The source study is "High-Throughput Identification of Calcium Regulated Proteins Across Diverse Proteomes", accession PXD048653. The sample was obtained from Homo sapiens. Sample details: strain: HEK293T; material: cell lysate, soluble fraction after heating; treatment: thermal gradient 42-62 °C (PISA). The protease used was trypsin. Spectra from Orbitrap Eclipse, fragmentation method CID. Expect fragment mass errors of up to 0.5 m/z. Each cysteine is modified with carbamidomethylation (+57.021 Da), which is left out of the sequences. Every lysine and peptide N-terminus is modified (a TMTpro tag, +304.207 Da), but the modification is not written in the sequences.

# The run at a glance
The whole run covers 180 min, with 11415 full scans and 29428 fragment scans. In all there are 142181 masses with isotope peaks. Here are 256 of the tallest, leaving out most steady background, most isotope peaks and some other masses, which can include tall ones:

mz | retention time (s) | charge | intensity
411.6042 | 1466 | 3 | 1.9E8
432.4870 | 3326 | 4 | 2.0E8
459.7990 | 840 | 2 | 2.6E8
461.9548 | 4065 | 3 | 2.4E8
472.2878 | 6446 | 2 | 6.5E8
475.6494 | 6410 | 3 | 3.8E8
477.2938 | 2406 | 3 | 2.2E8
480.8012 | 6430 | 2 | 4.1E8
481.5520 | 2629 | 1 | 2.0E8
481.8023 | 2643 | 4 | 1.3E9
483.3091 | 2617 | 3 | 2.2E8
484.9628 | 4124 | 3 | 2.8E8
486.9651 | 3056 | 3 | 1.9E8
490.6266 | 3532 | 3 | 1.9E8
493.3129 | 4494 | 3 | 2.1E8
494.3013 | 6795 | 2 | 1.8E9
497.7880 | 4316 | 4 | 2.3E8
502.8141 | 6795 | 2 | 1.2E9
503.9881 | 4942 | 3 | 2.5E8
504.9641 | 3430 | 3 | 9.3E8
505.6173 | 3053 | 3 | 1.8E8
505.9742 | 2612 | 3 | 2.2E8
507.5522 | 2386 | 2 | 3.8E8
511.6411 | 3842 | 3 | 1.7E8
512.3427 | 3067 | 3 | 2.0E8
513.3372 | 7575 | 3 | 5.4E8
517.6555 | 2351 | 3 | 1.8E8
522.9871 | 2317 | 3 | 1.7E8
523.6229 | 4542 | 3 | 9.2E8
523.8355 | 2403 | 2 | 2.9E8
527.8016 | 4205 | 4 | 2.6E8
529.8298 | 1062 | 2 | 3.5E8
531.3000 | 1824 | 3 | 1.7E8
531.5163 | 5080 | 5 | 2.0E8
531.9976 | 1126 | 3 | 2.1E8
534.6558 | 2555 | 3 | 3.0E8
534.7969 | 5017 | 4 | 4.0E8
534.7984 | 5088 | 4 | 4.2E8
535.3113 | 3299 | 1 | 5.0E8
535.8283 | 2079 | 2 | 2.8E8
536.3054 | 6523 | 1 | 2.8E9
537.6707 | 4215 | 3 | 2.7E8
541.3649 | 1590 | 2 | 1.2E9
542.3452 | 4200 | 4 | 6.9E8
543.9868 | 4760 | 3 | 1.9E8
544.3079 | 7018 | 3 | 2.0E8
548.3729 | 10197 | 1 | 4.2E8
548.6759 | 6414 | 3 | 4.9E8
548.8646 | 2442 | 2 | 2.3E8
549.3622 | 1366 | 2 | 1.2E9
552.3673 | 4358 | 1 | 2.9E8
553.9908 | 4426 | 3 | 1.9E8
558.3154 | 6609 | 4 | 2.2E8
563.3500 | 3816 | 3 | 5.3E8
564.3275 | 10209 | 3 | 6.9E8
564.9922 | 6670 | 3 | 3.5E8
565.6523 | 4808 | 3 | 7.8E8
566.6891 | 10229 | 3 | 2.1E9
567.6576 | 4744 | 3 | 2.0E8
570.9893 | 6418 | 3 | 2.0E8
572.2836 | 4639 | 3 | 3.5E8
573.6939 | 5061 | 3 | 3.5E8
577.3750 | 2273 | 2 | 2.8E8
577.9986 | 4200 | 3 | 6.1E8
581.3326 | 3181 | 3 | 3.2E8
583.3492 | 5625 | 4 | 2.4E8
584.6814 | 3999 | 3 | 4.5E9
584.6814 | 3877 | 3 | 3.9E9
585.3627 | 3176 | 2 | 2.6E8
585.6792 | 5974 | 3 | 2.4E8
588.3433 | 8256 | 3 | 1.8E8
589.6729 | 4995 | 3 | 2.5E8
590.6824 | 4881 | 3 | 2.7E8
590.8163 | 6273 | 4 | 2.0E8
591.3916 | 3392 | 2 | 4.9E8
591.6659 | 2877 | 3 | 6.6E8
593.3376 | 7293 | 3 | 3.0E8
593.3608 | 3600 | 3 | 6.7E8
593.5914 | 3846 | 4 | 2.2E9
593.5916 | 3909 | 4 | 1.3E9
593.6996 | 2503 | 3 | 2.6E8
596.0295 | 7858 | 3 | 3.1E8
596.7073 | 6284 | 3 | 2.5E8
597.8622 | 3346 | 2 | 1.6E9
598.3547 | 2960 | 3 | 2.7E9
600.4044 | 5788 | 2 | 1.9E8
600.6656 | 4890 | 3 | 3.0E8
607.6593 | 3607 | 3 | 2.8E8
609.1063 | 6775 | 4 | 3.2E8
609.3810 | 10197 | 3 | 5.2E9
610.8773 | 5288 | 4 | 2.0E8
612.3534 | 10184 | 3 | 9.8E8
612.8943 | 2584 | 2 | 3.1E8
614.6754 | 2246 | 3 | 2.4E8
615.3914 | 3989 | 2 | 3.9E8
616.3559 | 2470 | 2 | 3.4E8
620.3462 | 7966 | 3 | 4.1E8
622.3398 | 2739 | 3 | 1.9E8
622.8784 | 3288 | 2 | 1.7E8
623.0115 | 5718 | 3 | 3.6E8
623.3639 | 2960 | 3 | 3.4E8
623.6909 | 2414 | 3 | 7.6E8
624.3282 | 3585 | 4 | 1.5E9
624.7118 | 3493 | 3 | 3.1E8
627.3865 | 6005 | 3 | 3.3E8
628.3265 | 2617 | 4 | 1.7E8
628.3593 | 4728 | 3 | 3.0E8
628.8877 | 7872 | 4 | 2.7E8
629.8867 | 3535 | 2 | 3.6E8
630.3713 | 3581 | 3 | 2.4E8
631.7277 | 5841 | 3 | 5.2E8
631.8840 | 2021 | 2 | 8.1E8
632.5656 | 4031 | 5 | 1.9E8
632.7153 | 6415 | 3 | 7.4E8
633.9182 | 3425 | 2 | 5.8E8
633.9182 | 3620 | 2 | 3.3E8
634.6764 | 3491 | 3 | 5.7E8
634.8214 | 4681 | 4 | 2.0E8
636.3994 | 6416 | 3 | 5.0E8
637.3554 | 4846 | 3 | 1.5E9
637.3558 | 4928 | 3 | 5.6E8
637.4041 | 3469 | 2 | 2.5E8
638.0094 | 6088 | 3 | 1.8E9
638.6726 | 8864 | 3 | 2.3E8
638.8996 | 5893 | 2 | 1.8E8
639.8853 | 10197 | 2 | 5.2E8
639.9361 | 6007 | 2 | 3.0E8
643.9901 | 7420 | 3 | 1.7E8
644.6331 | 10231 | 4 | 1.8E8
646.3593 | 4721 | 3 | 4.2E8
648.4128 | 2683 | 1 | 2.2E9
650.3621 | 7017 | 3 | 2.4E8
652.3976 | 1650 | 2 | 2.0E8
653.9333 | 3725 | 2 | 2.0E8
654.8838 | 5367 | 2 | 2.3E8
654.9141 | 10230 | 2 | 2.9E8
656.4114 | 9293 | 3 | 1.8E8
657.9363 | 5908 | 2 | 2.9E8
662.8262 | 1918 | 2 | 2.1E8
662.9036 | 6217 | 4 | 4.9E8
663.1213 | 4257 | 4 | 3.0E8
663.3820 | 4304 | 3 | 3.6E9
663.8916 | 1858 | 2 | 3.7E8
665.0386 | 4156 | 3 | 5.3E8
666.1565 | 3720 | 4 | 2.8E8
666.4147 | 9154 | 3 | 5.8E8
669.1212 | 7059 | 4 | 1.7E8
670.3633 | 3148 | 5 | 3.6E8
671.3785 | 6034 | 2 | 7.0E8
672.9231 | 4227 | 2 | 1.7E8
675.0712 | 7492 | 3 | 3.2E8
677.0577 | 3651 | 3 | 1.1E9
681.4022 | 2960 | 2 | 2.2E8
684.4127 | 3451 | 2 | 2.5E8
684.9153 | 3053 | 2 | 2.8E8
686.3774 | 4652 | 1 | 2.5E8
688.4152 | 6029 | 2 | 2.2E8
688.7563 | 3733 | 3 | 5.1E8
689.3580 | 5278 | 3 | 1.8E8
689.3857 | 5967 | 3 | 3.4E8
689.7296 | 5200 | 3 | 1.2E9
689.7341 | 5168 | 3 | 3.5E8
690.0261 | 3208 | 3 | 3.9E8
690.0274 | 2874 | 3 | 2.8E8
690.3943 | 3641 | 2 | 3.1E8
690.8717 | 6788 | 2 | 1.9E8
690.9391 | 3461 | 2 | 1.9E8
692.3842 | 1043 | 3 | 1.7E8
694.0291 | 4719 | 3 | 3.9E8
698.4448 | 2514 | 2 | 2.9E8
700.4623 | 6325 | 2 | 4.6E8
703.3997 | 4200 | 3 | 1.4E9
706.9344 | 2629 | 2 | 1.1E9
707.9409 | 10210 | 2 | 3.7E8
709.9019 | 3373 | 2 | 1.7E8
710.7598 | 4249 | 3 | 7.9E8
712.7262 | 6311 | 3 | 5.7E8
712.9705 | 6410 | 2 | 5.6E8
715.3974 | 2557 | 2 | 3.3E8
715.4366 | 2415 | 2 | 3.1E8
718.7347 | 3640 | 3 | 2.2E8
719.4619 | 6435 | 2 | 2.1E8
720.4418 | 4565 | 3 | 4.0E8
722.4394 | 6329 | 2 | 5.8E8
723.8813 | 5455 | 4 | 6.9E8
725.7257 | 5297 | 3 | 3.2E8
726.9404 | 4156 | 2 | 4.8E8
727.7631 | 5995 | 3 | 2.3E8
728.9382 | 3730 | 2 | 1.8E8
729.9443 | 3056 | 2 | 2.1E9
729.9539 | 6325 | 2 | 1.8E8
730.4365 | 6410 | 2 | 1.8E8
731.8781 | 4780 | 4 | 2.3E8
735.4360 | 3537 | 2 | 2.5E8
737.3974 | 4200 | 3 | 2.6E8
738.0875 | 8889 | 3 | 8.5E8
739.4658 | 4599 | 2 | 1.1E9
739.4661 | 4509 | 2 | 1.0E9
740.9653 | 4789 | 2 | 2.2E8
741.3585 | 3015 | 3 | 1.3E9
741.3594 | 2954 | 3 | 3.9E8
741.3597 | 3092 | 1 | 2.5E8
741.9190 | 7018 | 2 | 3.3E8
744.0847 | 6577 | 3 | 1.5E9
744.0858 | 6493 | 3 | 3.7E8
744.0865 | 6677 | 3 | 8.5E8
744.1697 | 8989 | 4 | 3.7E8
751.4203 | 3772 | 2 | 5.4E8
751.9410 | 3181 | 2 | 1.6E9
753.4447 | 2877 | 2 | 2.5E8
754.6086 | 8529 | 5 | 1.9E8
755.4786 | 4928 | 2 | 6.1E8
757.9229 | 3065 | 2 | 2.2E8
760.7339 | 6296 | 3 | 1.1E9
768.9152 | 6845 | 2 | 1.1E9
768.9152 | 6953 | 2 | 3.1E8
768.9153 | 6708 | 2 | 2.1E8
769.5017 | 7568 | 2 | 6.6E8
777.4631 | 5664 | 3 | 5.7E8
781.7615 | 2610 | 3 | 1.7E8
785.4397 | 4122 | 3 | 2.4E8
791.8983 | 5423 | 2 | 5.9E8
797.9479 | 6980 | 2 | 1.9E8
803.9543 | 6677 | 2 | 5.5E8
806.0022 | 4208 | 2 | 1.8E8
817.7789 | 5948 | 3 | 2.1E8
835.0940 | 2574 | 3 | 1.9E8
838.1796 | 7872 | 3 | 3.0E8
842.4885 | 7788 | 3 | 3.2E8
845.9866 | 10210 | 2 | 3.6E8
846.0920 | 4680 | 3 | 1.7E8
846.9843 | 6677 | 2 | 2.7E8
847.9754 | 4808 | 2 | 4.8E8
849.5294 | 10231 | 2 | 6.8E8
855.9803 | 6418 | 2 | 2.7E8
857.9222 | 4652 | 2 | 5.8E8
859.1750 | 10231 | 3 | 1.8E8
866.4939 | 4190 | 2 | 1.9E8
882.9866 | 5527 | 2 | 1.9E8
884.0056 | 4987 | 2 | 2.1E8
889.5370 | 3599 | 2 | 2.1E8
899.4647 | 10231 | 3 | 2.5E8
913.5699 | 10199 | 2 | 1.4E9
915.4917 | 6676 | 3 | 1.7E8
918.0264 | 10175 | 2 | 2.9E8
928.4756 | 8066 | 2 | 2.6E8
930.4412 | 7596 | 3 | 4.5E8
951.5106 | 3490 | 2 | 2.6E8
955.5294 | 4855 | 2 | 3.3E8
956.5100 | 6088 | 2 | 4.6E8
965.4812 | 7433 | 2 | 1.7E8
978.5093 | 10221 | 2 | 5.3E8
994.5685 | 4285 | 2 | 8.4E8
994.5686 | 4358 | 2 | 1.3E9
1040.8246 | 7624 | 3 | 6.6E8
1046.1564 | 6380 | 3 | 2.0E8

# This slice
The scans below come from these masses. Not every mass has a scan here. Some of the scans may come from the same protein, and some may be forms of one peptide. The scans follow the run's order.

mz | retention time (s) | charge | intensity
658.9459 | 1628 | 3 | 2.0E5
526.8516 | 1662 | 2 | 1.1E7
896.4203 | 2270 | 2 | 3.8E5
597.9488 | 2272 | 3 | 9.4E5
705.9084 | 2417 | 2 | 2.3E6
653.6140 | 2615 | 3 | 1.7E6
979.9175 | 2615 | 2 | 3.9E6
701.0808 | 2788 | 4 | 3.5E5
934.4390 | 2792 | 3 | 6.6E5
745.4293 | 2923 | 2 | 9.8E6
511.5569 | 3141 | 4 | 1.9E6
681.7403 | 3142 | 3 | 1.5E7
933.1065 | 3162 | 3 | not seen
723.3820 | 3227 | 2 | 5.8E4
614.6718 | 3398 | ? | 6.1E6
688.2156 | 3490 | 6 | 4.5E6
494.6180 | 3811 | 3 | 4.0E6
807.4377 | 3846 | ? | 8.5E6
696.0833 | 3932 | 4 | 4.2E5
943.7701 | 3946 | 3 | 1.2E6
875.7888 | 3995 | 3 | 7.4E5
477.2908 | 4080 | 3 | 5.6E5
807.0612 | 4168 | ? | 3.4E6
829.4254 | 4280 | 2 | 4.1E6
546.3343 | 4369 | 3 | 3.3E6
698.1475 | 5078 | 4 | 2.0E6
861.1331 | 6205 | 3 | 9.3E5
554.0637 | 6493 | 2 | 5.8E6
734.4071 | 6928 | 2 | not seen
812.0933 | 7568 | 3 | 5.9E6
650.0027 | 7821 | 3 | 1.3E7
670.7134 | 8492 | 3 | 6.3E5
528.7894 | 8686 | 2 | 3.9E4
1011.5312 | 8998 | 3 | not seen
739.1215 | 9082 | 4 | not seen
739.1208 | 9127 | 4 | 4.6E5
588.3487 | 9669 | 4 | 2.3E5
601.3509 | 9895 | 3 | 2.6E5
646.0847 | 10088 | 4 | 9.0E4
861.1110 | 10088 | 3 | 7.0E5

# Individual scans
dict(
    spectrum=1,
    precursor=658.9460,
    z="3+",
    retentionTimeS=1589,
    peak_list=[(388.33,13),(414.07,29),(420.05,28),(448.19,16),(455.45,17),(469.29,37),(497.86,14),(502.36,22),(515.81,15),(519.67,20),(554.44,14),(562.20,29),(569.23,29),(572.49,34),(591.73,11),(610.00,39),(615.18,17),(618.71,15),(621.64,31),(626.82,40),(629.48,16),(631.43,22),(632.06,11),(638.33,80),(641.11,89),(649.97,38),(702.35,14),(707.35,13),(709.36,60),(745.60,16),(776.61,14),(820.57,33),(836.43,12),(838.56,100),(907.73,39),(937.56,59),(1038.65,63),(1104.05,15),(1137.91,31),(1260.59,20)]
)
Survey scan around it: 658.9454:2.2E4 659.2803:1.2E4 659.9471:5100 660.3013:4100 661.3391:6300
Candidate: NEEDDMVEM(+15.99)EEER
ID confidence: high
Interpreted peaks: y6++ at 420.05, y7++ at 469.29, y4 at 562.20, y10++ at 649.97, b9++ at 707.35, y5 at 709.36, b11++ at 836.43, y6 at 838.56, b5 at 907.73, y7 at 937.56, b6 at 1038.65, b7 at 1137.91

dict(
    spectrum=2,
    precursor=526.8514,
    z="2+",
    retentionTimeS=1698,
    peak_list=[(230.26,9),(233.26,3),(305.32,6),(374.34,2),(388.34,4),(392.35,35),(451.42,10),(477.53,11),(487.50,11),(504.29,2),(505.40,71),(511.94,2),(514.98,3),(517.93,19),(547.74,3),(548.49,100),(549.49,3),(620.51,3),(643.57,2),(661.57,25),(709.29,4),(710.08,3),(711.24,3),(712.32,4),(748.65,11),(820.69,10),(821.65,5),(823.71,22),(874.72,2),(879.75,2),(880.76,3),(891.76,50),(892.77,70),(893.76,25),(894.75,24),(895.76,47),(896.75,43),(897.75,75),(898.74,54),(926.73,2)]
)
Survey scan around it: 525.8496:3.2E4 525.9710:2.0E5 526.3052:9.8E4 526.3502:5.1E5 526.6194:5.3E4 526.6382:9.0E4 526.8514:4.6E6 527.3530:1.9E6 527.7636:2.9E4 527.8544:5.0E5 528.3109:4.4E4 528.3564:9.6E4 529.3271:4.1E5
Candidate: no peptide assigned

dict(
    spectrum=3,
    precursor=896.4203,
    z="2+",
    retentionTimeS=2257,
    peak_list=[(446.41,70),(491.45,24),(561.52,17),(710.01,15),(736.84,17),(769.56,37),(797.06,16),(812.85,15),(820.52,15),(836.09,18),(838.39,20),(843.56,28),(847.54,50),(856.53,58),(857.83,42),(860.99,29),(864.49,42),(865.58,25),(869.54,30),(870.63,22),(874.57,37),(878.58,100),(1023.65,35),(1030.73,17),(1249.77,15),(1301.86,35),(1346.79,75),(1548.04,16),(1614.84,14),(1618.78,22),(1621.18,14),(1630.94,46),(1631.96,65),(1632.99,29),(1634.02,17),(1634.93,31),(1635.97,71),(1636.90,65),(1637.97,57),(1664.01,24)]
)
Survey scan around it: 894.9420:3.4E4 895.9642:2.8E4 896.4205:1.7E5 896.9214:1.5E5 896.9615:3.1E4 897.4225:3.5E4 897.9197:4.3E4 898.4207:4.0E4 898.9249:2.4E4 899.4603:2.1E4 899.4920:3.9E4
Candidate: GEFMTCSNDATVR
ID confidence: high
Interpreted peaks: y4 at 446.41, b2 at 491.45, y5 at 561.52, b4 at 769.56, b5 at 870.63, y9 at 1023.65, b6 at 1030.73, y11 at 1301.86, b9 at 1346.79

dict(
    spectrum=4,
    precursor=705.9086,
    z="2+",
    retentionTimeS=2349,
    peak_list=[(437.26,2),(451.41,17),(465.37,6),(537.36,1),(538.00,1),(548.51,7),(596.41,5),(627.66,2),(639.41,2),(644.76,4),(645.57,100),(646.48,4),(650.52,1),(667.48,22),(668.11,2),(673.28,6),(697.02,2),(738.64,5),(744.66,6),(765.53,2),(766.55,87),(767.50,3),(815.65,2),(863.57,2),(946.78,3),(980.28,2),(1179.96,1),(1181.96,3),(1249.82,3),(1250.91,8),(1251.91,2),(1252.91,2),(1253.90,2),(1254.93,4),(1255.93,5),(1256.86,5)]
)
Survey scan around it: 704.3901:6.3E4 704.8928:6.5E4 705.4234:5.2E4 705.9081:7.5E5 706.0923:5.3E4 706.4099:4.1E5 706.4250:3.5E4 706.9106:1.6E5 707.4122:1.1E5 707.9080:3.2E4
Candidate: CMAVPPK
ID confidence: high
Interpreted peaks: y1 at 451.41, b1 at 465.37, y2 at 548.51, b2 at 596.41, a3 at 639.41, y3 at 645.57, y3 iso1 at 646.48, b3 at 667.48, precursor-H2O++ at 697.02, y4 at 744.66, b4 at 766.55, b4 iso1 at 767.50, y5 at 815.65, b5 at 863.57, y6 at 946.78

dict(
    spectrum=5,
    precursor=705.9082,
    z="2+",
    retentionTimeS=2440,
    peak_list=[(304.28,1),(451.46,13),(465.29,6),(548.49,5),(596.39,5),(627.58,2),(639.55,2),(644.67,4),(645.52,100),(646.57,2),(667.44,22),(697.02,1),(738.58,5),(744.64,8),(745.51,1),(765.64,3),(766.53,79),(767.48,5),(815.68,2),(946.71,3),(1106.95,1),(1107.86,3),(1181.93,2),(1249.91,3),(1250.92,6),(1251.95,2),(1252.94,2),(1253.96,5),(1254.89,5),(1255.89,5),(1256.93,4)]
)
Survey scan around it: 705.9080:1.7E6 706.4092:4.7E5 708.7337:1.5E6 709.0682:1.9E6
The same precursor as scan 4, but 2 min later. Shared peaks include scan 4's b3, b4, y1, y2, y3, y4, y5 and y6.
Candidate: CMAVPPK
ID confidence: high
Interpreted peaks: y1 at 451.46, b1 at 465.29, y2 at 548.49, b2 at 596.39, y3-H2O at 627.58, y3 at 645.52, y3 iso1 at 646.57, b3 at 667.44, a4 at 738.58, y4 at 744.64, y4 iso1 at 745.51, b4 at 766.53, b4 iso1 at 767.48, y5 at 815.68, y6 at 946.71

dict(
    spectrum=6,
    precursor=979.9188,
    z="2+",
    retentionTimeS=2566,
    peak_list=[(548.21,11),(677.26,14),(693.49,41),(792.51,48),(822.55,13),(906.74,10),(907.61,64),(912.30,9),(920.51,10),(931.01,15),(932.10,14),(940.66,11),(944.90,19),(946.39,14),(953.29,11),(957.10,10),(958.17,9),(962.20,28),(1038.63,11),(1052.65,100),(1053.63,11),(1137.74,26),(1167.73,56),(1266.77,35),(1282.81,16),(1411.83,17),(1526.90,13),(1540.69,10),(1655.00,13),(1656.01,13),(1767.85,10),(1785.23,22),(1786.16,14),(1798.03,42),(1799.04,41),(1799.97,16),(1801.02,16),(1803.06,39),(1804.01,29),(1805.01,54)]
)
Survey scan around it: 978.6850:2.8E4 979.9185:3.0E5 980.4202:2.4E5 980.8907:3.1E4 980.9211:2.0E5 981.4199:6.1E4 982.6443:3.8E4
Against scan 1, this peptide measures about 15.99 Da lighter. The peaks in common include that scan's b5, b6 and b7. Moved by the same mass: that scan's y5 to 693.49, y6 to 822.55.
Candidate: NEEDDMVEMEEER
ID confidence: high
Interpreted peaks: y5 at 693.49, b4 at 792.51, y6 at 822.55, b5 at 907.61, b6 at 1038.63, y8 at 1052.65, y8 iso1 at 1053.63, b7 at 1137.74, y9 at 1167.73, b8 at 1266.77, y10 at 1282.81, y11 at 1411.83, b10 at 1526.90, y12 at 1540.69, b12-NH3 at 1767.85

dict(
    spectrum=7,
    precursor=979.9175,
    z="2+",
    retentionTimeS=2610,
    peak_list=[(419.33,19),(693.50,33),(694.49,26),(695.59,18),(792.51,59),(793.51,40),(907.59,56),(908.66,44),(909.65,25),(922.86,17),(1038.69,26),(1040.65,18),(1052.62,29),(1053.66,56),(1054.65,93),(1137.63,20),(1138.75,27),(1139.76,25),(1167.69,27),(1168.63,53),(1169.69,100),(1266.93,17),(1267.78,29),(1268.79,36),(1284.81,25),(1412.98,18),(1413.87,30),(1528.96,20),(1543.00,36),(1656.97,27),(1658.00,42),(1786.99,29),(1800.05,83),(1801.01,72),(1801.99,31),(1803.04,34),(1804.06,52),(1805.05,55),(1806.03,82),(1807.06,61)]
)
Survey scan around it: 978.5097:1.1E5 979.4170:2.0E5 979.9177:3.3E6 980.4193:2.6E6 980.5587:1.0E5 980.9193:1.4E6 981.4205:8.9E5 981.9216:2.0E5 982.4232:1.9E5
The same precursor as scan 6. Recurring here: scan 6's b4, b5, b6, b7, y5, y8 and y9.
Candidate: NEEDDMVEMEEER
ID confidence: fairly high
Interpreted peaks: b1 at 419.33, y5 at 693.50, b4 at 792.51, b5 at 907.59, b6 at 1038.69, y8 at 1052.62, b7 at 1137.63, y9 at 1167.69

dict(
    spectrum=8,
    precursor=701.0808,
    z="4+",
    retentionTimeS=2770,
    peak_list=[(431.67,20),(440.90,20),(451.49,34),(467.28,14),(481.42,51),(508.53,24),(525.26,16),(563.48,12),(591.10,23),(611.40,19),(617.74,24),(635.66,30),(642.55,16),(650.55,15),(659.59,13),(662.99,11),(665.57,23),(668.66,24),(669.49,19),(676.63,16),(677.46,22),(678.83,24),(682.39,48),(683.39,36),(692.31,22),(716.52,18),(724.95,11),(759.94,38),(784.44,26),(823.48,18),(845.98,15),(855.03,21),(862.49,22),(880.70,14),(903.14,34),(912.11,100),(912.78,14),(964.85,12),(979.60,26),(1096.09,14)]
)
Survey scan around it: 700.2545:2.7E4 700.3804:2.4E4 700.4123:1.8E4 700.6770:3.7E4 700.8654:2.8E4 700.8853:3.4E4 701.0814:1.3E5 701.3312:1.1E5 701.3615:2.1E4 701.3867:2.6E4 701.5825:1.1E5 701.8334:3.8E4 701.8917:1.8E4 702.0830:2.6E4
Candidate: M(+15.99)DDPTVNW(+3.99)SNERYEECK
ID confidence: fairly high
Interpreted peaks: y1 at 451.49, y2 at 611.40, b8++ at 642.55, y7++ at 659.59, b3 at 682.39, y8++ at 716.52, y9++ at 759.94, y16+++ at 784.44, y10++ at 855.03, b5-H2O at 862.49, y11-H2O++ at 903.14, y11++ at 912.11, b6 at 979.60, b15++ at 1096.09

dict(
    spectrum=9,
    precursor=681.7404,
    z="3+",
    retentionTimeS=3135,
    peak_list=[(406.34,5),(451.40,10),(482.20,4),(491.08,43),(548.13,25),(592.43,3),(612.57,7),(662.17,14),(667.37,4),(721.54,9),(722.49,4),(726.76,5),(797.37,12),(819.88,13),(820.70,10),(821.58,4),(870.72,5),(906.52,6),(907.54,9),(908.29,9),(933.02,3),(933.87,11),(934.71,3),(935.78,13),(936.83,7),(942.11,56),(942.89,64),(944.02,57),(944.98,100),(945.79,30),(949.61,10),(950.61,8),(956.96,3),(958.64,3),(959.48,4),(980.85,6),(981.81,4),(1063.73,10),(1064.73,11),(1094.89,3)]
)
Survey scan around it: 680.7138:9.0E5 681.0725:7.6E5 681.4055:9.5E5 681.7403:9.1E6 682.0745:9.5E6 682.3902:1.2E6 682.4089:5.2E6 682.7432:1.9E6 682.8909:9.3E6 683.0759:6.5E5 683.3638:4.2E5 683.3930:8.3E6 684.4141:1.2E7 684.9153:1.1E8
Candidate: TWEVENPKK
ID confidence: high
Interpreted peaks: b1 at 406.34, y1 at 451.40, y3++ at 491.08, y4++ at 548.13, b2 at 592.43, y5++ at 612.57, y6++ at 662.17, b3 at 721.54, b3 iso1 at 722.49, y7++ at 726.76, b8++ at 797.37, y8++ at 819.88, b5 at 949.61, b5 iso1 at 950.61, y3 at 980.85, y3 iso1 at 981.81, b6 at 1063.73, y4 at 1094.89

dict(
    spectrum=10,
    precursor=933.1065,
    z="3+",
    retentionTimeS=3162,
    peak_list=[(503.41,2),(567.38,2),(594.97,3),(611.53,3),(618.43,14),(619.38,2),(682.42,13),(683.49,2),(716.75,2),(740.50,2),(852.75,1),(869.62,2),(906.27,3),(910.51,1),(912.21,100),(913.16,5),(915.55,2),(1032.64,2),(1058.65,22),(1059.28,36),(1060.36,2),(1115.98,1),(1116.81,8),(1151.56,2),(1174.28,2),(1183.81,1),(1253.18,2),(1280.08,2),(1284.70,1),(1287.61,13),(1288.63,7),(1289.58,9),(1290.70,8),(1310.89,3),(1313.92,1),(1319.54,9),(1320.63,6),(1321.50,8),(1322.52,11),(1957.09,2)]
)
Candidate: M(+15.99)DDPTVNWSNERYEECK
ID confidence: fairly high
Interpreted peaks: b2 at 567.38, y6++ at 594.97, y2 at 611.53, b3 at 682.42, b3 iso1 at 683.49, y3 at 740.50, y4 at 869.62, y5 at 1032.64, y14++ at 1058.65, b16++ at 1174.28

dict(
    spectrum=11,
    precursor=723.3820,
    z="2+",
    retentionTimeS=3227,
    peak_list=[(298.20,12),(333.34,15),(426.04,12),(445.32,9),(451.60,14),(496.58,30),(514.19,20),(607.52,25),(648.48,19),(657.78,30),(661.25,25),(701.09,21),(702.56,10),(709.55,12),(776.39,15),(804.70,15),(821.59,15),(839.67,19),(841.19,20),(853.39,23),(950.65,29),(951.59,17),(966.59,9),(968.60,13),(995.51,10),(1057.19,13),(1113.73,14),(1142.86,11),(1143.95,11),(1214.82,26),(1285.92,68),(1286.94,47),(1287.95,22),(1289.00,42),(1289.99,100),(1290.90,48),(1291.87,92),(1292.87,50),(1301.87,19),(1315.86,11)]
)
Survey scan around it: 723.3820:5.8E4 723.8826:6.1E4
Candidate: CAAMLVYGTR
ID confidence: fairly high
Interpreted peaks: y3 at 333.34, b3 at 607.52, y7-H2O at 821.59, y7 at 839.67, b6 at 950.65, b6 iso1 at 951.59, b7 at 1113.73

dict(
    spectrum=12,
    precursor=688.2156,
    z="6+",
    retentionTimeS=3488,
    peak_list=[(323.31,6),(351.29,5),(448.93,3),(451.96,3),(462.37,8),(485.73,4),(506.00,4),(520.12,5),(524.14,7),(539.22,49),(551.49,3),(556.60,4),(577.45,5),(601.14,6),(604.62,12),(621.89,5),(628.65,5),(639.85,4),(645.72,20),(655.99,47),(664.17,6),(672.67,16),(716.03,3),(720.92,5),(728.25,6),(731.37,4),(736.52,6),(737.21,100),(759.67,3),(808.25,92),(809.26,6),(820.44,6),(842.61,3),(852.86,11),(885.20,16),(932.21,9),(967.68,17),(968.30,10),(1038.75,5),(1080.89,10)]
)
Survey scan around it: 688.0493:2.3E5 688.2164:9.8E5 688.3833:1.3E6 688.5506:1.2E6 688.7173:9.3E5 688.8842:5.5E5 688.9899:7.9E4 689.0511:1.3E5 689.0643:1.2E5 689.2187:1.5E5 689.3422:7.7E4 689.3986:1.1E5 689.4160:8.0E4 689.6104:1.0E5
Candidate: KYGGSVGSQPPPVAPEPGPVPSSPSQEPPTKR
ID confidence: high
Interpreted peaks: y5++ at 451.96, b5++ at 551.49, y16+++ at 655.99, y9++ or b8++ at 672.67, y10++ at 716.03, b9++ at 737.21, y12++ at 808.25, y22+++ at 852.86, y23+++ at 885.20, b13++ at 932.21, b14++ at 967.68, b16++ at 1080.89

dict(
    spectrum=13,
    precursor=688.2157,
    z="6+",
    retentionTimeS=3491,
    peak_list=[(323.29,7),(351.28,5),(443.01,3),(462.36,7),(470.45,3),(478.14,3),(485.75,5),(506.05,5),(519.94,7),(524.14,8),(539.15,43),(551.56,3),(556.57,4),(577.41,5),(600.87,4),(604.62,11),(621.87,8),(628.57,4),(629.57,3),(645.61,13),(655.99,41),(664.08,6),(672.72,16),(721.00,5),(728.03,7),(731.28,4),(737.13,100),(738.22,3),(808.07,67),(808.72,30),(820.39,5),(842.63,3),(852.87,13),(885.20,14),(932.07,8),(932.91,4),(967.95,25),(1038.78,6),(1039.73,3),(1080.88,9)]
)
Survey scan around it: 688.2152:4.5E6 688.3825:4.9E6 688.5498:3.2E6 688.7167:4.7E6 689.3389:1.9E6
Same precursor as scan 12 and at about the same time. The peaks in common include that scan's b9++, b13++, b14++, b16++, y12++, y16+++, y22+++ and y23+++.
Candidate: KYGGSVGSQPPPVAPEPGPVPSSPSQEPPTKR
ID confidence: fairly high
Interpreted peaks: b5++ at 551.56, b6++ at 600.87, y16+++ at 655.99, y9++ or b8++ at 672.72, b9++ at 737.13, y12++ at 808.07, y22+++ at 852.87, y23+++ at 885.20, b13++ at 932.07, b14++ at 967.95, b16++ at 1080.88

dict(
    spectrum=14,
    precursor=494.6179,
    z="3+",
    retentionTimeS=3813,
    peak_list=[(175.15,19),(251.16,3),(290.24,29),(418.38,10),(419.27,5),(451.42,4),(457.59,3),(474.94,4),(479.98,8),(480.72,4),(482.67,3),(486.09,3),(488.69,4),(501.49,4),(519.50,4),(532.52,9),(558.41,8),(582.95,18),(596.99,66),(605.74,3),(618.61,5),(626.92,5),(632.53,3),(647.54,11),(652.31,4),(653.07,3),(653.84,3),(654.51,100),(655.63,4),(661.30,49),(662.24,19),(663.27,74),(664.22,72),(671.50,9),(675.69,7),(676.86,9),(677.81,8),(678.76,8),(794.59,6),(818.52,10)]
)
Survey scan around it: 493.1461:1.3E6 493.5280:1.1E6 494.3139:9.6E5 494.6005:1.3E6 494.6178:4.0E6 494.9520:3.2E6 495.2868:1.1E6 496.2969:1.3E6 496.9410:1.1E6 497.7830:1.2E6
Candidate: LTQFLREDR
ID confidence: high
Interpreted peaks: y1 at 175.15, y2 at 290.24, b1 at 418.38, b2-H2O at 501.49, b2 at 519.50, b6++ at 532.52, y4-NH3 at 558.41, b7++ at 596.99, b3 at 647.54, b8++ at 654.51, y5-NH3 at 671.50, b4 at 794.59, y6-NH3 at 818.52

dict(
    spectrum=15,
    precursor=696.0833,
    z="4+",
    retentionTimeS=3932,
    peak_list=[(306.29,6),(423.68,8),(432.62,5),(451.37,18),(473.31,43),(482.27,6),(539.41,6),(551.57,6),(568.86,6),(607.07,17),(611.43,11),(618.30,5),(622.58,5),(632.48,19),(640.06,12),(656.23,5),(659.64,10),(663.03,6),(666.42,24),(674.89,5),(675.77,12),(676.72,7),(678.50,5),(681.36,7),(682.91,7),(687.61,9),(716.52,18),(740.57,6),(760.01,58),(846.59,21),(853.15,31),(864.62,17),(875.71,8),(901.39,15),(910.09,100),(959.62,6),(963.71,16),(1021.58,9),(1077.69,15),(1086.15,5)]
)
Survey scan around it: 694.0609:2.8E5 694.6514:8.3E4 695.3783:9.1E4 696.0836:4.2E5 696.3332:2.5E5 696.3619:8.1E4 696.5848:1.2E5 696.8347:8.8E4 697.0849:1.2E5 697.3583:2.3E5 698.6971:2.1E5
Compared with scan 10, the neutral mass is about 15.99 Da lighter. The peaks in common include that scan's y2 and y3. Moved by the same mass: that scan's b2 to 551.57, b3 to 666.42.
Candidate: MDDPTVNWSNERYEECK
ID confidence: high
Interpreted peaks: y2++ at 306.29, y1 at 451.37, b2 at 551.57, y11+++ at 607.07, y2 at 611.43, b8++ at 632.48, y12+++ at 640.06, y7++ at 659.64, b3 at 666.42, b9++ at 675.77, y8++ at 716.52, y3 at 740.57, y9++ at 760.01, b5-H2O at 846.59, y10++ at 853.15, b5 at 864.62, b12++ at 875.71, y11-H2O++ or y11-NH3++ at 901.39, y11++ at 910.09, y12++ at 959.62, b6 at 963.71, b14++ at 1021.58, b7 at 1077.69, b15++ at 1086.15

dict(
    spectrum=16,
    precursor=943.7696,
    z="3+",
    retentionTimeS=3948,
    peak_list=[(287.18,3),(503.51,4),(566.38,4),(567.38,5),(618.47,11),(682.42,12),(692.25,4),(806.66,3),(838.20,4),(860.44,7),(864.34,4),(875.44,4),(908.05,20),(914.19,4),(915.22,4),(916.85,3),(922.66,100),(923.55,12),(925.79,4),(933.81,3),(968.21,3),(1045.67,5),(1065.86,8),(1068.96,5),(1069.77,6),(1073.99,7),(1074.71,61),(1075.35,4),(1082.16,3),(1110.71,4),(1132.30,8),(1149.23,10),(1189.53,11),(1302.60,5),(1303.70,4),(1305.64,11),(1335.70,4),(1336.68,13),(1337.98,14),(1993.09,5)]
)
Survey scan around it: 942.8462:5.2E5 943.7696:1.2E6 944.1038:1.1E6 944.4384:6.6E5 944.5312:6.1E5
Candidate: M(+15.99)DDPTVNW(+31.99)SNERYEECK
ID confidence: very low
Interpreted peaks: b2 at 567.38, b3 at 682.42, y11-H2O++ at 916.85, y11++ at 925.79, b14++ at 1045.67, y14-H2O++ or y14-NH3++ at 1065.86, y14++ at 1074.71, y15++ at 1132.30, y16++ at 1189.53

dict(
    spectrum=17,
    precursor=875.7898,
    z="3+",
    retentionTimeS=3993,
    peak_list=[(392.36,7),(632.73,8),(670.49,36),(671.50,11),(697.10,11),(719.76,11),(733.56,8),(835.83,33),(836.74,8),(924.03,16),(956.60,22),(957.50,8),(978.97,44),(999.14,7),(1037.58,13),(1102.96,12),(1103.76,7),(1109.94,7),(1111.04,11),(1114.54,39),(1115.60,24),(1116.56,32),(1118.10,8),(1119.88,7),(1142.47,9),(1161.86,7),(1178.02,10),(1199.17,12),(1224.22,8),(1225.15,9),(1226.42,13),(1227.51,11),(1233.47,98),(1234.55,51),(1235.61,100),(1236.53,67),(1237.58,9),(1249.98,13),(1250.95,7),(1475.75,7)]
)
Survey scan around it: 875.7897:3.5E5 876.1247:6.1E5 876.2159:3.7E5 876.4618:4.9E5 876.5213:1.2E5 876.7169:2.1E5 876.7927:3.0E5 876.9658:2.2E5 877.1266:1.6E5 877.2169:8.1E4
Candidate: STSSSSDTMSTFKPMVAPR
ID confidence: high
Interpreted peaks: b1 at 392.36, y6 at 670.49, y6 iso1 at 671.50, y10++ at 719.76, y12++ at 835.83, b7 at 956.60, b7 iso1 at 957.50, b13++ at 978.97, y7 at 1102.96, b16++ at 1142.47, b17++ at 1178.02, b18++ at 1226.42, y8 at 1249.98, y8 iso1 at 1250.95

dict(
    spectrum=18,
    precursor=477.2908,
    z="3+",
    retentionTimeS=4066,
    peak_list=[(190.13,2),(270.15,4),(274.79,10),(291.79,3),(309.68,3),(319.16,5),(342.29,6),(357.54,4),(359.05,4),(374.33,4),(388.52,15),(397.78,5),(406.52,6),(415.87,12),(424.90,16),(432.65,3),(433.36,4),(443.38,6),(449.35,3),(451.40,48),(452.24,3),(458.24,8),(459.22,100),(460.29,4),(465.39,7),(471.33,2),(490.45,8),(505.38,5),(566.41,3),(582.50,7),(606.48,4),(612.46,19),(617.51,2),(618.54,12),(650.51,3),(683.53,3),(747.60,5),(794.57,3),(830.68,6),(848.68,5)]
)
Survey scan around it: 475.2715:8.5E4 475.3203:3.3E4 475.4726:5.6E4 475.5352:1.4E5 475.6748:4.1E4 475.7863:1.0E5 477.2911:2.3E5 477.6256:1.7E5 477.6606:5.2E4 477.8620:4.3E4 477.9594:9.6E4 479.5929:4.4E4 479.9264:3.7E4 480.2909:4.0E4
Candidate: SIIETMK
ID confidence: high
Interpreted peaks: y2++ at 291.79, y3++ at 342.29, b4++ at 374.33, b5-H2O++ at 415.87, b5++ at 424.90, y1 at 451.40, y1 iso1 at 452.24, b6++ at 490.45, b2 at 505.38, y2 at 582.50, b3 at 618.54, y3 at 683.53, b4 at 747.60, y4-H2O at 794.57, b5 at 848.68

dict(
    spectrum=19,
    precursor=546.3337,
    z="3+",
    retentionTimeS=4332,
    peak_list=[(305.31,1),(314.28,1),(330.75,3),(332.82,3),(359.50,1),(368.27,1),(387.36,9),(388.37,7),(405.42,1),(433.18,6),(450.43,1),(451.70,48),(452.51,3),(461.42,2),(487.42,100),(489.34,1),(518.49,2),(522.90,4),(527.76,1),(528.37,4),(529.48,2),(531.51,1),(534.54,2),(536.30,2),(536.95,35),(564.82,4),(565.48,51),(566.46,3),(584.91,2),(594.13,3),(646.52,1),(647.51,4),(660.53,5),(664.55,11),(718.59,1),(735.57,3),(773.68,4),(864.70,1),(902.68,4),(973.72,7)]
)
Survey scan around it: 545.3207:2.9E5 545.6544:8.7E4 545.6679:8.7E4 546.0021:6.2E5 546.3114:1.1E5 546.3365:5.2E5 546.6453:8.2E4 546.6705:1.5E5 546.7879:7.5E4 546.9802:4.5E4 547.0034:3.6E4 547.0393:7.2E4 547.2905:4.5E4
Candidate: NQLLEAVNK
ID confidence: high
Interpreted peaks: y3++ at 332.82, b4++ at 387.36, y5++ at 433.18, b5++ at 451.70, b6++ at 487.42, b7++ at 536.95, y2 at 565.48, y2 iso1 at 566.46, b8++ at 594.13, y3-NH3 at 647.51, b3 at 660.53, y3 at 664.55, y4 at 735.57, b4 at 773.68, b5 at 902.68, b6 at 973.72

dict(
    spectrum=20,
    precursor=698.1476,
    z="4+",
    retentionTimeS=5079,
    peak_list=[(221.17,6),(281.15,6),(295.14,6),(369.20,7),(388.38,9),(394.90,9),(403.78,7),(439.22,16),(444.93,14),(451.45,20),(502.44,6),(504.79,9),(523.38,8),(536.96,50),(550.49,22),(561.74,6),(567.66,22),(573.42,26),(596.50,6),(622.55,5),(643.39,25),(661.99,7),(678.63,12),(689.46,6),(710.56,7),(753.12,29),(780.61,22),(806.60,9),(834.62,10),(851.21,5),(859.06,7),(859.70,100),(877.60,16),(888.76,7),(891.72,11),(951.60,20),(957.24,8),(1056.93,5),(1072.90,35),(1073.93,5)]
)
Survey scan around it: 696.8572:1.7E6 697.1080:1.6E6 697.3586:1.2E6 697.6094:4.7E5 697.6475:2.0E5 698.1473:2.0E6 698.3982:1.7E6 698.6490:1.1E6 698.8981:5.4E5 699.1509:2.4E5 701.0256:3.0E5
Candidate: EGESVAMNYKPSPLQVK
ID confidence: high
Interpreted peaks: y5++ at 444.93, y1 at 451.45, y8+++ at 502.44, y7++ at 536.96, y2 at 550.49, b9++ at 643.39, y3 at 678.63, b4-H2O at 689.46, y8++ at 753.12, b5 at 806.60, y9++ at 834.62, b10++ at 859.70, b6 at 877.60, y5 at 888.76, y10++ at 891.72, b12++ at 951.60, y11++ at 957.24, b14++ at 1056.93, y7 at 1072.90, y7 iso1 at 1073.93

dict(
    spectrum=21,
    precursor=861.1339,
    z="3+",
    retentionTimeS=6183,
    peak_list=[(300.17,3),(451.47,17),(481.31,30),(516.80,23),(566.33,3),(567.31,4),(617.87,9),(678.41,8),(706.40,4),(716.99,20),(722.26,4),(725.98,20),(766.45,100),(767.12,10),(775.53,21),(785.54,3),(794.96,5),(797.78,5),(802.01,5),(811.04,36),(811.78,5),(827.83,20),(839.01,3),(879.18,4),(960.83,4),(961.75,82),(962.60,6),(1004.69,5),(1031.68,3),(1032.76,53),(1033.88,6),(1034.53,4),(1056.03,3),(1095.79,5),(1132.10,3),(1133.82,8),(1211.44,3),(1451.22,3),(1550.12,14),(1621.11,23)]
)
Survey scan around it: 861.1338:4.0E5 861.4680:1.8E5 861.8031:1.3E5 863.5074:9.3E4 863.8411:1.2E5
Candidate: GILSDDVETDTVAPGENLK
ID confidence: fairly high
Interpreted peaks: y1 at 451.47, y6++ at 481.31, y7++ at 516.80, b9++ at 617.87, y3 at 678.41, b11-H2O++ at 716.99, b11++ at 725.98, b12-H2O++ at 766.45, b12++ at 775.53, b13-H2O++ at 802.01, b13++ at 811.04, y13++ at 839.01, b15-H2O++ at 879.18, y6 at 961.75, y6 iso1 at 962.60, b7 at 1004.69, y7 at 1032.76, y7 iso1 at 1033.88, b8 at 1133.82, b12 at 1550.12, b13 at 1621.11

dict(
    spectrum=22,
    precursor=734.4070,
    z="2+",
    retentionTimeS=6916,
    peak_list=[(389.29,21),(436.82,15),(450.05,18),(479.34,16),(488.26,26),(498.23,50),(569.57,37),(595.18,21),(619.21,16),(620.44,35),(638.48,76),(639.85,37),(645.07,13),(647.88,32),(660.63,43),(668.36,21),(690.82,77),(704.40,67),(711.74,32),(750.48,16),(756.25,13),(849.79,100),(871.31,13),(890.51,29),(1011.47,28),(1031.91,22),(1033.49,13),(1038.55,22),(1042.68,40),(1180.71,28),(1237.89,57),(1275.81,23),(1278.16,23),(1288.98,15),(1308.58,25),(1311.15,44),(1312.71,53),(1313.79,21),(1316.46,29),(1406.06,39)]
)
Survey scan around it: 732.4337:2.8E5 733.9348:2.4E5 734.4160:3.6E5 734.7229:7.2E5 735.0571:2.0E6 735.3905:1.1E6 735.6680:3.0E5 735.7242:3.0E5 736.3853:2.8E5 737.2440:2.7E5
Candidate: no confident match

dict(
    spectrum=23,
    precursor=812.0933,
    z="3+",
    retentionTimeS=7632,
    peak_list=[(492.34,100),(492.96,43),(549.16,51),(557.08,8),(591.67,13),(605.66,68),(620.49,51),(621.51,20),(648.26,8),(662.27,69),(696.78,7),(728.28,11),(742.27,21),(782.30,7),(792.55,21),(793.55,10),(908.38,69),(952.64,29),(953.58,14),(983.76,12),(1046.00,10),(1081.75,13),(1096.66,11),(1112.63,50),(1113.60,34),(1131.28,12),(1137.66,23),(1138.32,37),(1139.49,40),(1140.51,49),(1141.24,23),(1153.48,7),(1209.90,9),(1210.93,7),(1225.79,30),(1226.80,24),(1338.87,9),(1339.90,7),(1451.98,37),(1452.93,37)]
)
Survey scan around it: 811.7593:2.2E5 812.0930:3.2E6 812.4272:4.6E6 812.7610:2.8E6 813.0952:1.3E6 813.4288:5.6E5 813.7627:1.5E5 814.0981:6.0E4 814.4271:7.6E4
Candidate: RGPGPVDLLLCCGDFQAVR
ID confidence: fairly high
Interpreted peaks: b7++ at 492.34, b8++ at 549.16, y9++ at 557.08, b9++ at 605.66, y5 at 620.49, y5 iso1 at 621.51, b10++ at 662.27, b11++ at 742.27, y7 at 792.55, y7 iso1 at 793.55, b14++ at 908.38, y8 at 952.64, y8 iso1 at 953.58, b7 at 983.76, b16++ at 1046.00, b8 at 1096.66, y9 at 1112.63, y9 iso1 at 1113.60, b9 at 1209.90, b9 iso1 at 1210.93, y10 at 1225.79, y10 iso1 at 1226.80, y11 at 1338.87, y11 iso1 at 1339.90, y12 at 1451.98, y12 iso1 at 1452.93

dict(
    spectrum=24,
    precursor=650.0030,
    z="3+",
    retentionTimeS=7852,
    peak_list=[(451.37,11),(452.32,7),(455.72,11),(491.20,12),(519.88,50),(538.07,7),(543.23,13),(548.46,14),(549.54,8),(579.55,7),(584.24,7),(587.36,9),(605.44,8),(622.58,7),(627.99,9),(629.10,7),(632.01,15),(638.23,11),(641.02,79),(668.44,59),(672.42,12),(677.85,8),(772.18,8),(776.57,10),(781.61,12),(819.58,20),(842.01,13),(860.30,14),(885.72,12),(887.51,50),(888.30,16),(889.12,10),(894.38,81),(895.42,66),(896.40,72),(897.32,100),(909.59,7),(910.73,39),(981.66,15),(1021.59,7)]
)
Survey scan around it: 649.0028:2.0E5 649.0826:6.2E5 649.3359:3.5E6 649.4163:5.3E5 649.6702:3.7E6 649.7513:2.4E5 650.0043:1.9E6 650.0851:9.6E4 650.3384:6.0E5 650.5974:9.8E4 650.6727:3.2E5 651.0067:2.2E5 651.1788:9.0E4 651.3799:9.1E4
Candidate: TFDLEAMFEQTRR
ID confidence: high
Interpreted peaks: y8++ at 519.88, y9++ at 584.24, y10-H2O++ at 632.01, y10++ at 641.02, b3 at 668.44, y5-NH3 at 672.42, y12++ at 772.18, b4 at 781.61, y6-NH3 at 819.58, b12++ at 887.51, b5 at 910.73, b6 at 981.66, y8-NH3 at 1021.59

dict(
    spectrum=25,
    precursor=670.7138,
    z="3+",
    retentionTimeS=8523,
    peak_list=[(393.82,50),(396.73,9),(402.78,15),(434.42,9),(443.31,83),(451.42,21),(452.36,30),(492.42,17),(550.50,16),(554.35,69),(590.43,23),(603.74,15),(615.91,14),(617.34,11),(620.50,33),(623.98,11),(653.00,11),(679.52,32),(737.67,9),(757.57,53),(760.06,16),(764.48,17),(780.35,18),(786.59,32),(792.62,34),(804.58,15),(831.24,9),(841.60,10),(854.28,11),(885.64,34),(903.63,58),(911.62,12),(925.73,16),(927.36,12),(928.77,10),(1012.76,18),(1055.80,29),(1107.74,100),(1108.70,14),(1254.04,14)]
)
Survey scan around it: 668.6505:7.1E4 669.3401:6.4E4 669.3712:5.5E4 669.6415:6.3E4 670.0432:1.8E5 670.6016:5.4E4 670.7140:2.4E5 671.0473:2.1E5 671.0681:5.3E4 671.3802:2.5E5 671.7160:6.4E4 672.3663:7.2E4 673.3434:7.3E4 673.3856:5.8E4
Candidate: FINLYGLQHQGIFR
ID confidence: high
Interpreted peaks: y7++ at 443.31, b1 at 452.36, y4 at 492.42, y5 at 620.50, b3 at 679.52, y6 at 757.57, b10++ at 760.06, y13++ at 780.35, b4 at 792.62, y7 at 885.64, b6 at 1012.76, y9 at 1055.80, b7-H2O at 1107.74, b7-H2O iso1 at 1108.70

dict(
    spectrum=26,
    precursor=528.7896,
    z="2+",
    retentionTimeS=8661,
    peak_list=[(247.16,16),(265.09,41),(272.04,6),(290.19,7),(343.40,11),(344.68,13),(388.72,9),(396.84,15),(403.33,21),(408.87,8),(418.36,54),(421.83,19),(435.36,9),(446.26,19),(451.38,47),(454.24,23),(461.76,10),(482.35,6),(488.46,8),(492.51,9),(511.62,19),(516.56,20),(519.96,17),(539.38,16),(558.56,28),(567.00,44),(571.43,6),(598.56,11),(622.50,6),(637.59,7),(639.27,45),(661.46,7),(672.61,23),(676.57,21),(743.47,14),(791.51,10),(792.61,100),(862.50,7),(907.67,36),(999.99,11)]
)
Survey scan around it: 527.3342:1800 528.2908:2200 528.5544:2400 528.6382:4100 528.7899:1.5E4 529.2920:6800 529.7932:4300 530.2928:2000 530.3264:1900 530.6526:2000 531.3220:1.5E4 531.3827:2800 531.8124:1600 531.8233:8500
Candidate: IFGGLDM
ID confidence: high
Interpreted peaks: y2-H2O at 247.16, y2 at 265.09, b1 at 418.36, y4 at 435.36, y5 at 492.51, precursor-H2O++ at 519.96, b3 at 622.50, y6 at 639.27, b4-H2O at 661.46, b5 at 792.61, b6 at 907.67

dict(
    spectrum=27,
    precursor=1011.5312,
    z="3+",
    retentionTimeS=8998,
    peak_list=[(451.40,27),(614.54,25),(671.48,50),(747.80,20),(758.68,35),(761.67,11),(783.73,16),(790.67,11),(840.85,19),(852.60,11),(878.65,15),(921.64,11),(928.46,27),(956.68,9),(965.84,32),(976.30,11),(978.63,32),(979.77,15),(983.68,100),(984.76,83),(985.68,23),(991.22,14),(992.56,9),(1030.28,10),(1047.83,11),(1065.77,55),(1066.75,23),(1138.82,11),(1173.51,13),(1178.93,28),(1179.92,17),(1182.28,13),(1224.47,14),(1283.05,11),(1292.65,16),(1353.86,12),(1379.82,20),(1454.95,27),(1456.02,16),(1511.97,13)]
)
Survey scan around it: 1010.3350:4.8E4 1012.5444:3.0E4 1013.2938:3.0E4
Candidate: VSEYSLPSDATGPFVLSGYSGYK
ID confidence: high
Interpreted peaks: y1 at 451.40, y2 at 614.54, y3 at 671.48, b12-H2O++ at 747.80, y4 at 758.68, y11++ at 761.67, b4 at 783.73, y13++ at 840.85, b5-H2O at 852.60, b14++ at 878.65, y5 at 921.64, b15++ at 928.46, b6-H2O at 965.84, y6 at 978.63, y6 iso1 at 979.77, b6 at 983.68, b18-H2O++ or y7-H2O at 1047.83, y7 at 1065.77, y7 iso1 at 1066.75, y8 at 1178.93, y8 iso1 at 1179.92, b22-H2O++ or b9 at 1283.05, b10 at 1353.86, b11 at 1454.95, b11 iso1 at 1456.02, b12 at 1511.97

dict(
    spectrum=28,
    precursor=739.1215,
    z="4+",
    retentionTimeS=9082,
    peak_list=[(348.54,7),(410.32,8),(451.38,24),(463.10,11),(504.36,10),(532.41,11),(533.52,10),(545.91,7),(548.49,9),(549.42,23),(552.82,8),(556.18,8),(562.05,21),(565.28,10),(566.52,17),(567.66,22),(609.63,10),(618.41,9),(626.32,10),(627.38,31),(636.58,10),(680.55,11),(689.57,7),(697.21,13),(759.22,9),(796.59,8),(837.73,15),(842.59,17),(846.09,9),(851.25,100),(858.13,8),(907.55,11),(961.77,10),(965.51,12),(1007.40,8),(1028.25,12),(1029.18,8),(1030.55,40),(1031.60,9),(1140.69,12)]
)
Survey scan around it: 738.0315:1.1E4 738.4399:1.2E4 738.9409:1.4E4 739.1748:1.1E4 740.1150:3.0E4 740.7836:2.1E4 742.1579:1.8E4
Candidate: LMSSNSTDLPLNIECFM(+15.99)NDK
ID confidence: fairly high
Interpreted peaks: y1 at 451.38, y2-H2O at 548.49, b2 or y2-NH3 at 549.42, y2 at 566.52, b3-H2O at 618.41, b9++ at 627.38, b3 at 636.58, y3 at 680.55, b5 at 837.73, b13++ at 846.09, y11++ at 851.25, y12++ or b6-NH3 at 907.55, b8 at 1140.69

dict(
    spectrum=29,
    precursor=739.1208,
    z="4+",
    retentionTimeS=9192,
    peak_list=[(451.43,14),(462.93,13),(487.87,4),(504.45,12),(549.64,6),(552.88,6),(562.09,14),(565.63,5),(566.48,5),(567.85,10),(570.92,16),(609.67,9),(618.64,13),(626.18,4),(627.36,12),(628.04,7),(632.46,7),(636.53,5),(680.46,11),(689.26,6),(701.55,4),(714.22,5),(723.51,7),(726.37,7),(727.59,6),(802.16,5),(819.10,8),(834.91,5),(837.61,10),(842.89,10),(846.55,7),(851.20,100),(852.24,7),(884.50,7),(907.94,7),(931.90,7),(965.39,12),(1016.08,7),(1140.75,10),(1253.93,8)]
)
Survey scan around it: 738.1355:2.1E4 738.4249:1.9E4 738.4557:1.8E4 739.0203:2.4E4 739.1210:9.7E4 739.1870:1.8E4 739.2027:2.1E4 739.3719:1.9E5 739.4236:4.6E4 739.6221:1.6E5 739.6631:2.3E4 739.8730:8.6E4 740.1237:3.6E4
Same precursor as scan 28, but 2 min later. The peaks in common include that scan's b3, b5, b8, b9++, y1, y3 and y11++.
Candidate: LMSSNSTDLPLNIECFM(+15.99)NDK
ID confidence: high
Interpreted peaks: y1 at 451.43, b6++ at 462.93, y5++ at 487.87, y6++ at 567.85, b8++ at 570.92, b3-H2O or b9-H2O++ at 618.64, b9++ at 627.36, y7++ at 632.46, b3 at 636.53, y3 at 680.46, b4 at 723.51, b5 at 837.61, y11++ at 851.20, y12++ at 907.94, y13++ at 965.39, b8 at 1140.75, b9 at 1253.93

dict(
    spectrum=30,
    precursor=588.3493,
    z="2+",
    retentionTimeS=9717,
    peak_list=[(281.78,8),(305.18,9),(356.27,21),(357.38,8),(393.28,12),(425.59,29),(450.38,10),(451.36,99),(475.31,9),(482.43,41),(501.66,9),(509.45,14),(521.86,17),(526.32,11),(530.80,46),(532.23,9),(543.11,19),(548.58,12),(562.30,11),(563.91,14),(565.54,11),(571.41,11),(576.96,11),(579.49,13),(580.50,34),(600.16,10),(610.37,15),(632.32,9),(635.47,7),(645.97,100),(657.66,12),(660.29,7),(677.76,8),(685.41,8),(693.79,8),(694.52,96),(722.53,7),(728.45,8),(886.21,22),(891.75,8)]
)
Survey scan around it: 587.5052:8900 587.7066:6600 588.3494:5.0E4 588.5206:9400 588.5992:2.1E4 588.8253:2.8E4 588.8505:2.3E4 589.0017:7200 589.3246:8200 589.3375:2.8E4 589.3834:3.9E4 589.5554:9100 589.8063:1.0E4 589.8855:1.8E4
Candidate: not identified

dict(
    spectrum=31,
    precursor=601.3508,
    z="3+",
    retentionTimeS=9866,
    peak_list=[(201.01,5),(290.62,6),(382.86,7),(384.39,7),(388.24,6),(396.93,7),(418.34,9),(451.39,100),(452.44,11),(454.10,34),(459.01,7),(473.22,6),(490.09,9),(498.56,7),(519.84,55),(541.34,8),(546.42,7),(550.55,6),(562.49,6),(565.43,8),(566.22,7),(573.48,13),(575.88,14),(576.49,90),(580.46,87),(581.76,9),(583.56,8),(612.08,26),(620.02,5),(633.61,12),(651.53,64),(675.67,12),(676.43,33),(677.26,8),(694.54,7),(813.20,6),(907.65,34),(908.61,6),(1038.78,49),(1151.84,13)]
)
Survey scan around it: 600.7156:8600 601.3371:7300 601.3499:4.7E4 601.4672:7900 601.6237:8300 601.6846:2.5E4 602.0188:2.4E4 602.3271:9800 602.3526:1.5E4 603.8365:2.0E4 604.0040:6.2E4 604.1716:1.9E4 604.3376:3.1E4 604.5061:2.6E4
Candidate: IFGGLDMLAEK
ID confidence: high
Interpreted peaks: y4++ at 382.86, b5++ at 396.93, b1 at 418.34, y1 at 451.39, y1 iso1 at 452.44, b6++ at 454.10, b7++ at 519.84, b2 at 565.43, b8++ at 576.49, y2 at 580.46, b9++ at 612.08, y3 at 651.53, b10++ at 676.43, b6 at 907.65, b6 iso1 at 908.61, b7 at 1038.78, b8 at 1151.84

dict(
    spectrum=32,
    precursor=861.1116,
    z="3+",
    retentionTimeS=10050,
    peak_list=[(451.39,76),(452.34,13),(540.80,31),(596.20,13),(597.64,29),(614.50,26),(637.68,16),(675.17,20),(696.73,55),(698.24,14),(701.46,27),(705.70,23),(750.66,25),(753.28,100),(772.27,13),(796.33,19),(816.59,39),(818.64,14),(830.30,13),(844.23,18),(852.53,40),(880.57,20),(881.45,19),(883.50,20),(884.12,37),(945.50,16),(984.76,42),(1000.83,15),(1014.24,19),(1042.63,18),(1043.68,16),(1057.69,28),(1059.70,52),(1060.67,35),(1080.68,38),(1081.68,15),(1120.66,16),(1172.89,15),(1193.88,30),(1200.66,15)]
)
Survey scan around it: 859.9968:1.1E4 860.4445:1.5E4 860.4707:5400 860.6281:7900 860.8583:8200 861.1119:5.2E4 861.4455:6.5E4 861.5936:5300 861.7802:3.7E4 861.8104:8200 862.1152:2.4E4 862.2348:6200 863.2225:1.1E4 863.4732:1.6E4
Candidate: FDEAIAELDTLNEDSYK
ID confidence: high
Interpreted peaks: y1 at 451.39, b8++ at 597.64, y2 at 614.50, y8++ at 637.68, b10-H2O++ at 696.73, y3 at 701.46, b10++ at 705.70, b11-H2O++ at 753.28, y4 at 816.59, b5 at 880.57, b13++ at 883.50, y5 at 945.50, b15++ at 984.76, y6-NH3 at 1042.63, y6 at 1059.70, y6 iso1 at 1060.67, b7 at 1080.68, b7 iso1 at 1081.68, b8 at 1193.88

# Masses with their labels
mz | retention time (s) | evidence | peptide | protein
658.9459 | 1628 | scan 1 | NEEDDMVEM(+15.99)EEER | NUCB2
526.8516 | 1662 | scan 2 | not assigned | -
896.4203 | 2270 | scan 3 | GEFMTCSNDATVR | WDR70
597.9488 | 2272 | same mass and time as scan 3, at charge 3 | GEFMTCSNDATVR | WDR70
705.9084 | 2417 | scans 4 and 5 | CMAVPPK | DBR1
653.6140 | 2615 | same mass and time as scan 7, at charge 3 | NEEDDMVEMEEER | NUCB2
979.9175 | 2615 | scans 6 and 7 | NEEDDMVEMEEER | NUCB2
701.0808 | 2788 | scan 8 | M(+15.99)DDPTVNW(+3.99)SNERYEECK | GSPT1
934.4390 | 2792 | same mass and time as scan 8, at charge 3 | M(+15.99)DDPTVNW(+3.99)SNERYEECK | GSPT1
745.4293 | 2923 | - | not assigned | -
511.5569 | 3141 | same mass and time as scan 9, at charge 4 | TWEVENPKK | WDR70
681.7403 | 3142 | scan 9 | TWEVENPKK | WDR70
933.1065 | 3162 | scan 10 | M(+15.99)DDPTVNWSNERYEECK | GSPT1
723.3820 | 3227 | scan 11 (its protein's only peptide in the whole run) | CAAMLVYGTR | CPSF1 (rests on one peptide)
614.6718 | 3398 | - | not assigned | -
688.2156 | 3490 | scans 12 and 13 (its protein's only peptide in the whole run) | KYGGSVGSQPPPVAPEPGPVPSSPSQEPPTKR | UBXN1 (rests on one peptide)
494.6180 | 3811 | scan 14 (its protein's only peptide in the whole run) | LTQFLREDR | NUB1 (rests on one peptide)
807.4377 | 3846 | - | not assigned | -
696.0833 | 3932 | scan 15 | MDDPTVNWSNERYEECK | GSPT1
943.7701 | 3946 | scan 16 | M(+15.99)DDPTVNW(+31.99)SNERYEECK (only a guess) | GSPT1, if the peptide is right
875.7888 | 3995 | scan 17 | STSSSSDTMSTFKPMVAPR | SRGAP1
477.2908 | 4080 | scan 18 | SIIETMK | SH3KBP1
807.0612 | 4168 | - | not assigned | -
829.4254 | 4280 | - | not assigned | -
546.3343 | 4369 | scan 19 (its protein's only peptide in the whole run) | NQLLEAVNK | KNSTRN (rests on one peptide)
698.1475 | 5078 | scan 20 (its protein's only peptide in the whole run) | EGESVAMNYKPSPLQVK | FAM219A (rests on one peptide)
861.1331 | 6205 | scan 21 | GILSDDVETDTVAPGENLK | GSPT1
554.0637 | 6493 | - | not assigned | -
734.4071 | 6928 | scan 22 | not assigned | -
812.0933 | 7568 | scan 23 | RGPGPVDLLLCCGDFQAVR | DBR1
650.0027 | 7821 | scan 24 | TFDLEAMFEQTRR | WDR70
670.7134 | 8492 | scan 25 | FINLYGLQHQGIFR | SRGAP1
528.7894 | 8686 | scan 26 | IFGGLDM | ANP32B
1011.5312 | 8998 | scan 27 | VSEYSLPSDATGPFVLSGYSGYK | WDR91
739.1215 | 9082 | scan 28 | LMSSNSTDLPLNIECFM(+15.99)NDK | HSPH1
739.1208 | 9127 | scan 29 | LMSSNSTDLPLNIECFM(+15.99)NDK | HSPH1
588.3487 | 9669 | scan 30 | not assigned | -
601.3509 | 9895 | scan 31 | IFGGLDMLAEK | ANP32B
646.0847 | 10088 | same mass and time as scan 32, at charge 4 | FDEAIAELDTLNEDSYK | YWHAQ
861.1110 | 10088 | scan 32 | FDEAIAELDTLNEDSYK | YWHAQ

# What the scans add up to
- Scans 3, 9 and 24: 3 peptides of WD repeat-containing protein 70 (WDR70, Q9NW82). These scans cover residues 36-48 and 297-318 of its 654 residues.
- Scans 4, 5 and 23: 2 peptides of Lariat debranching enzyme (DBR1, Q9UK59). These scans cover residues 26-44 and 51-57 of its 544 residues.
- Scans 8, 10, 15 and 21: 2 peptides of Eukaryotic peptide chain release factor GTP-binding subunit ERF3A (GSPT1, P15170). These scans cover residues 222-238 and 345-363 of its 499 residues. Scan 16 may belong here too.
- Scans 17 and 25: 2 peptides of SLIT-ROBO Rho GTPase-activating protein 1 (SRGAP1, Q7Z6B7). These scans cover residues 529-542 and 1027-1045 of its 1085 residues.
- Scans 26 and 31: 2 peptides of Acidic leucine-rich nuclear phosphoprotein 32 family member B (ANP32B, Q92688). These scans cover residues 76-86 of its 251 residues.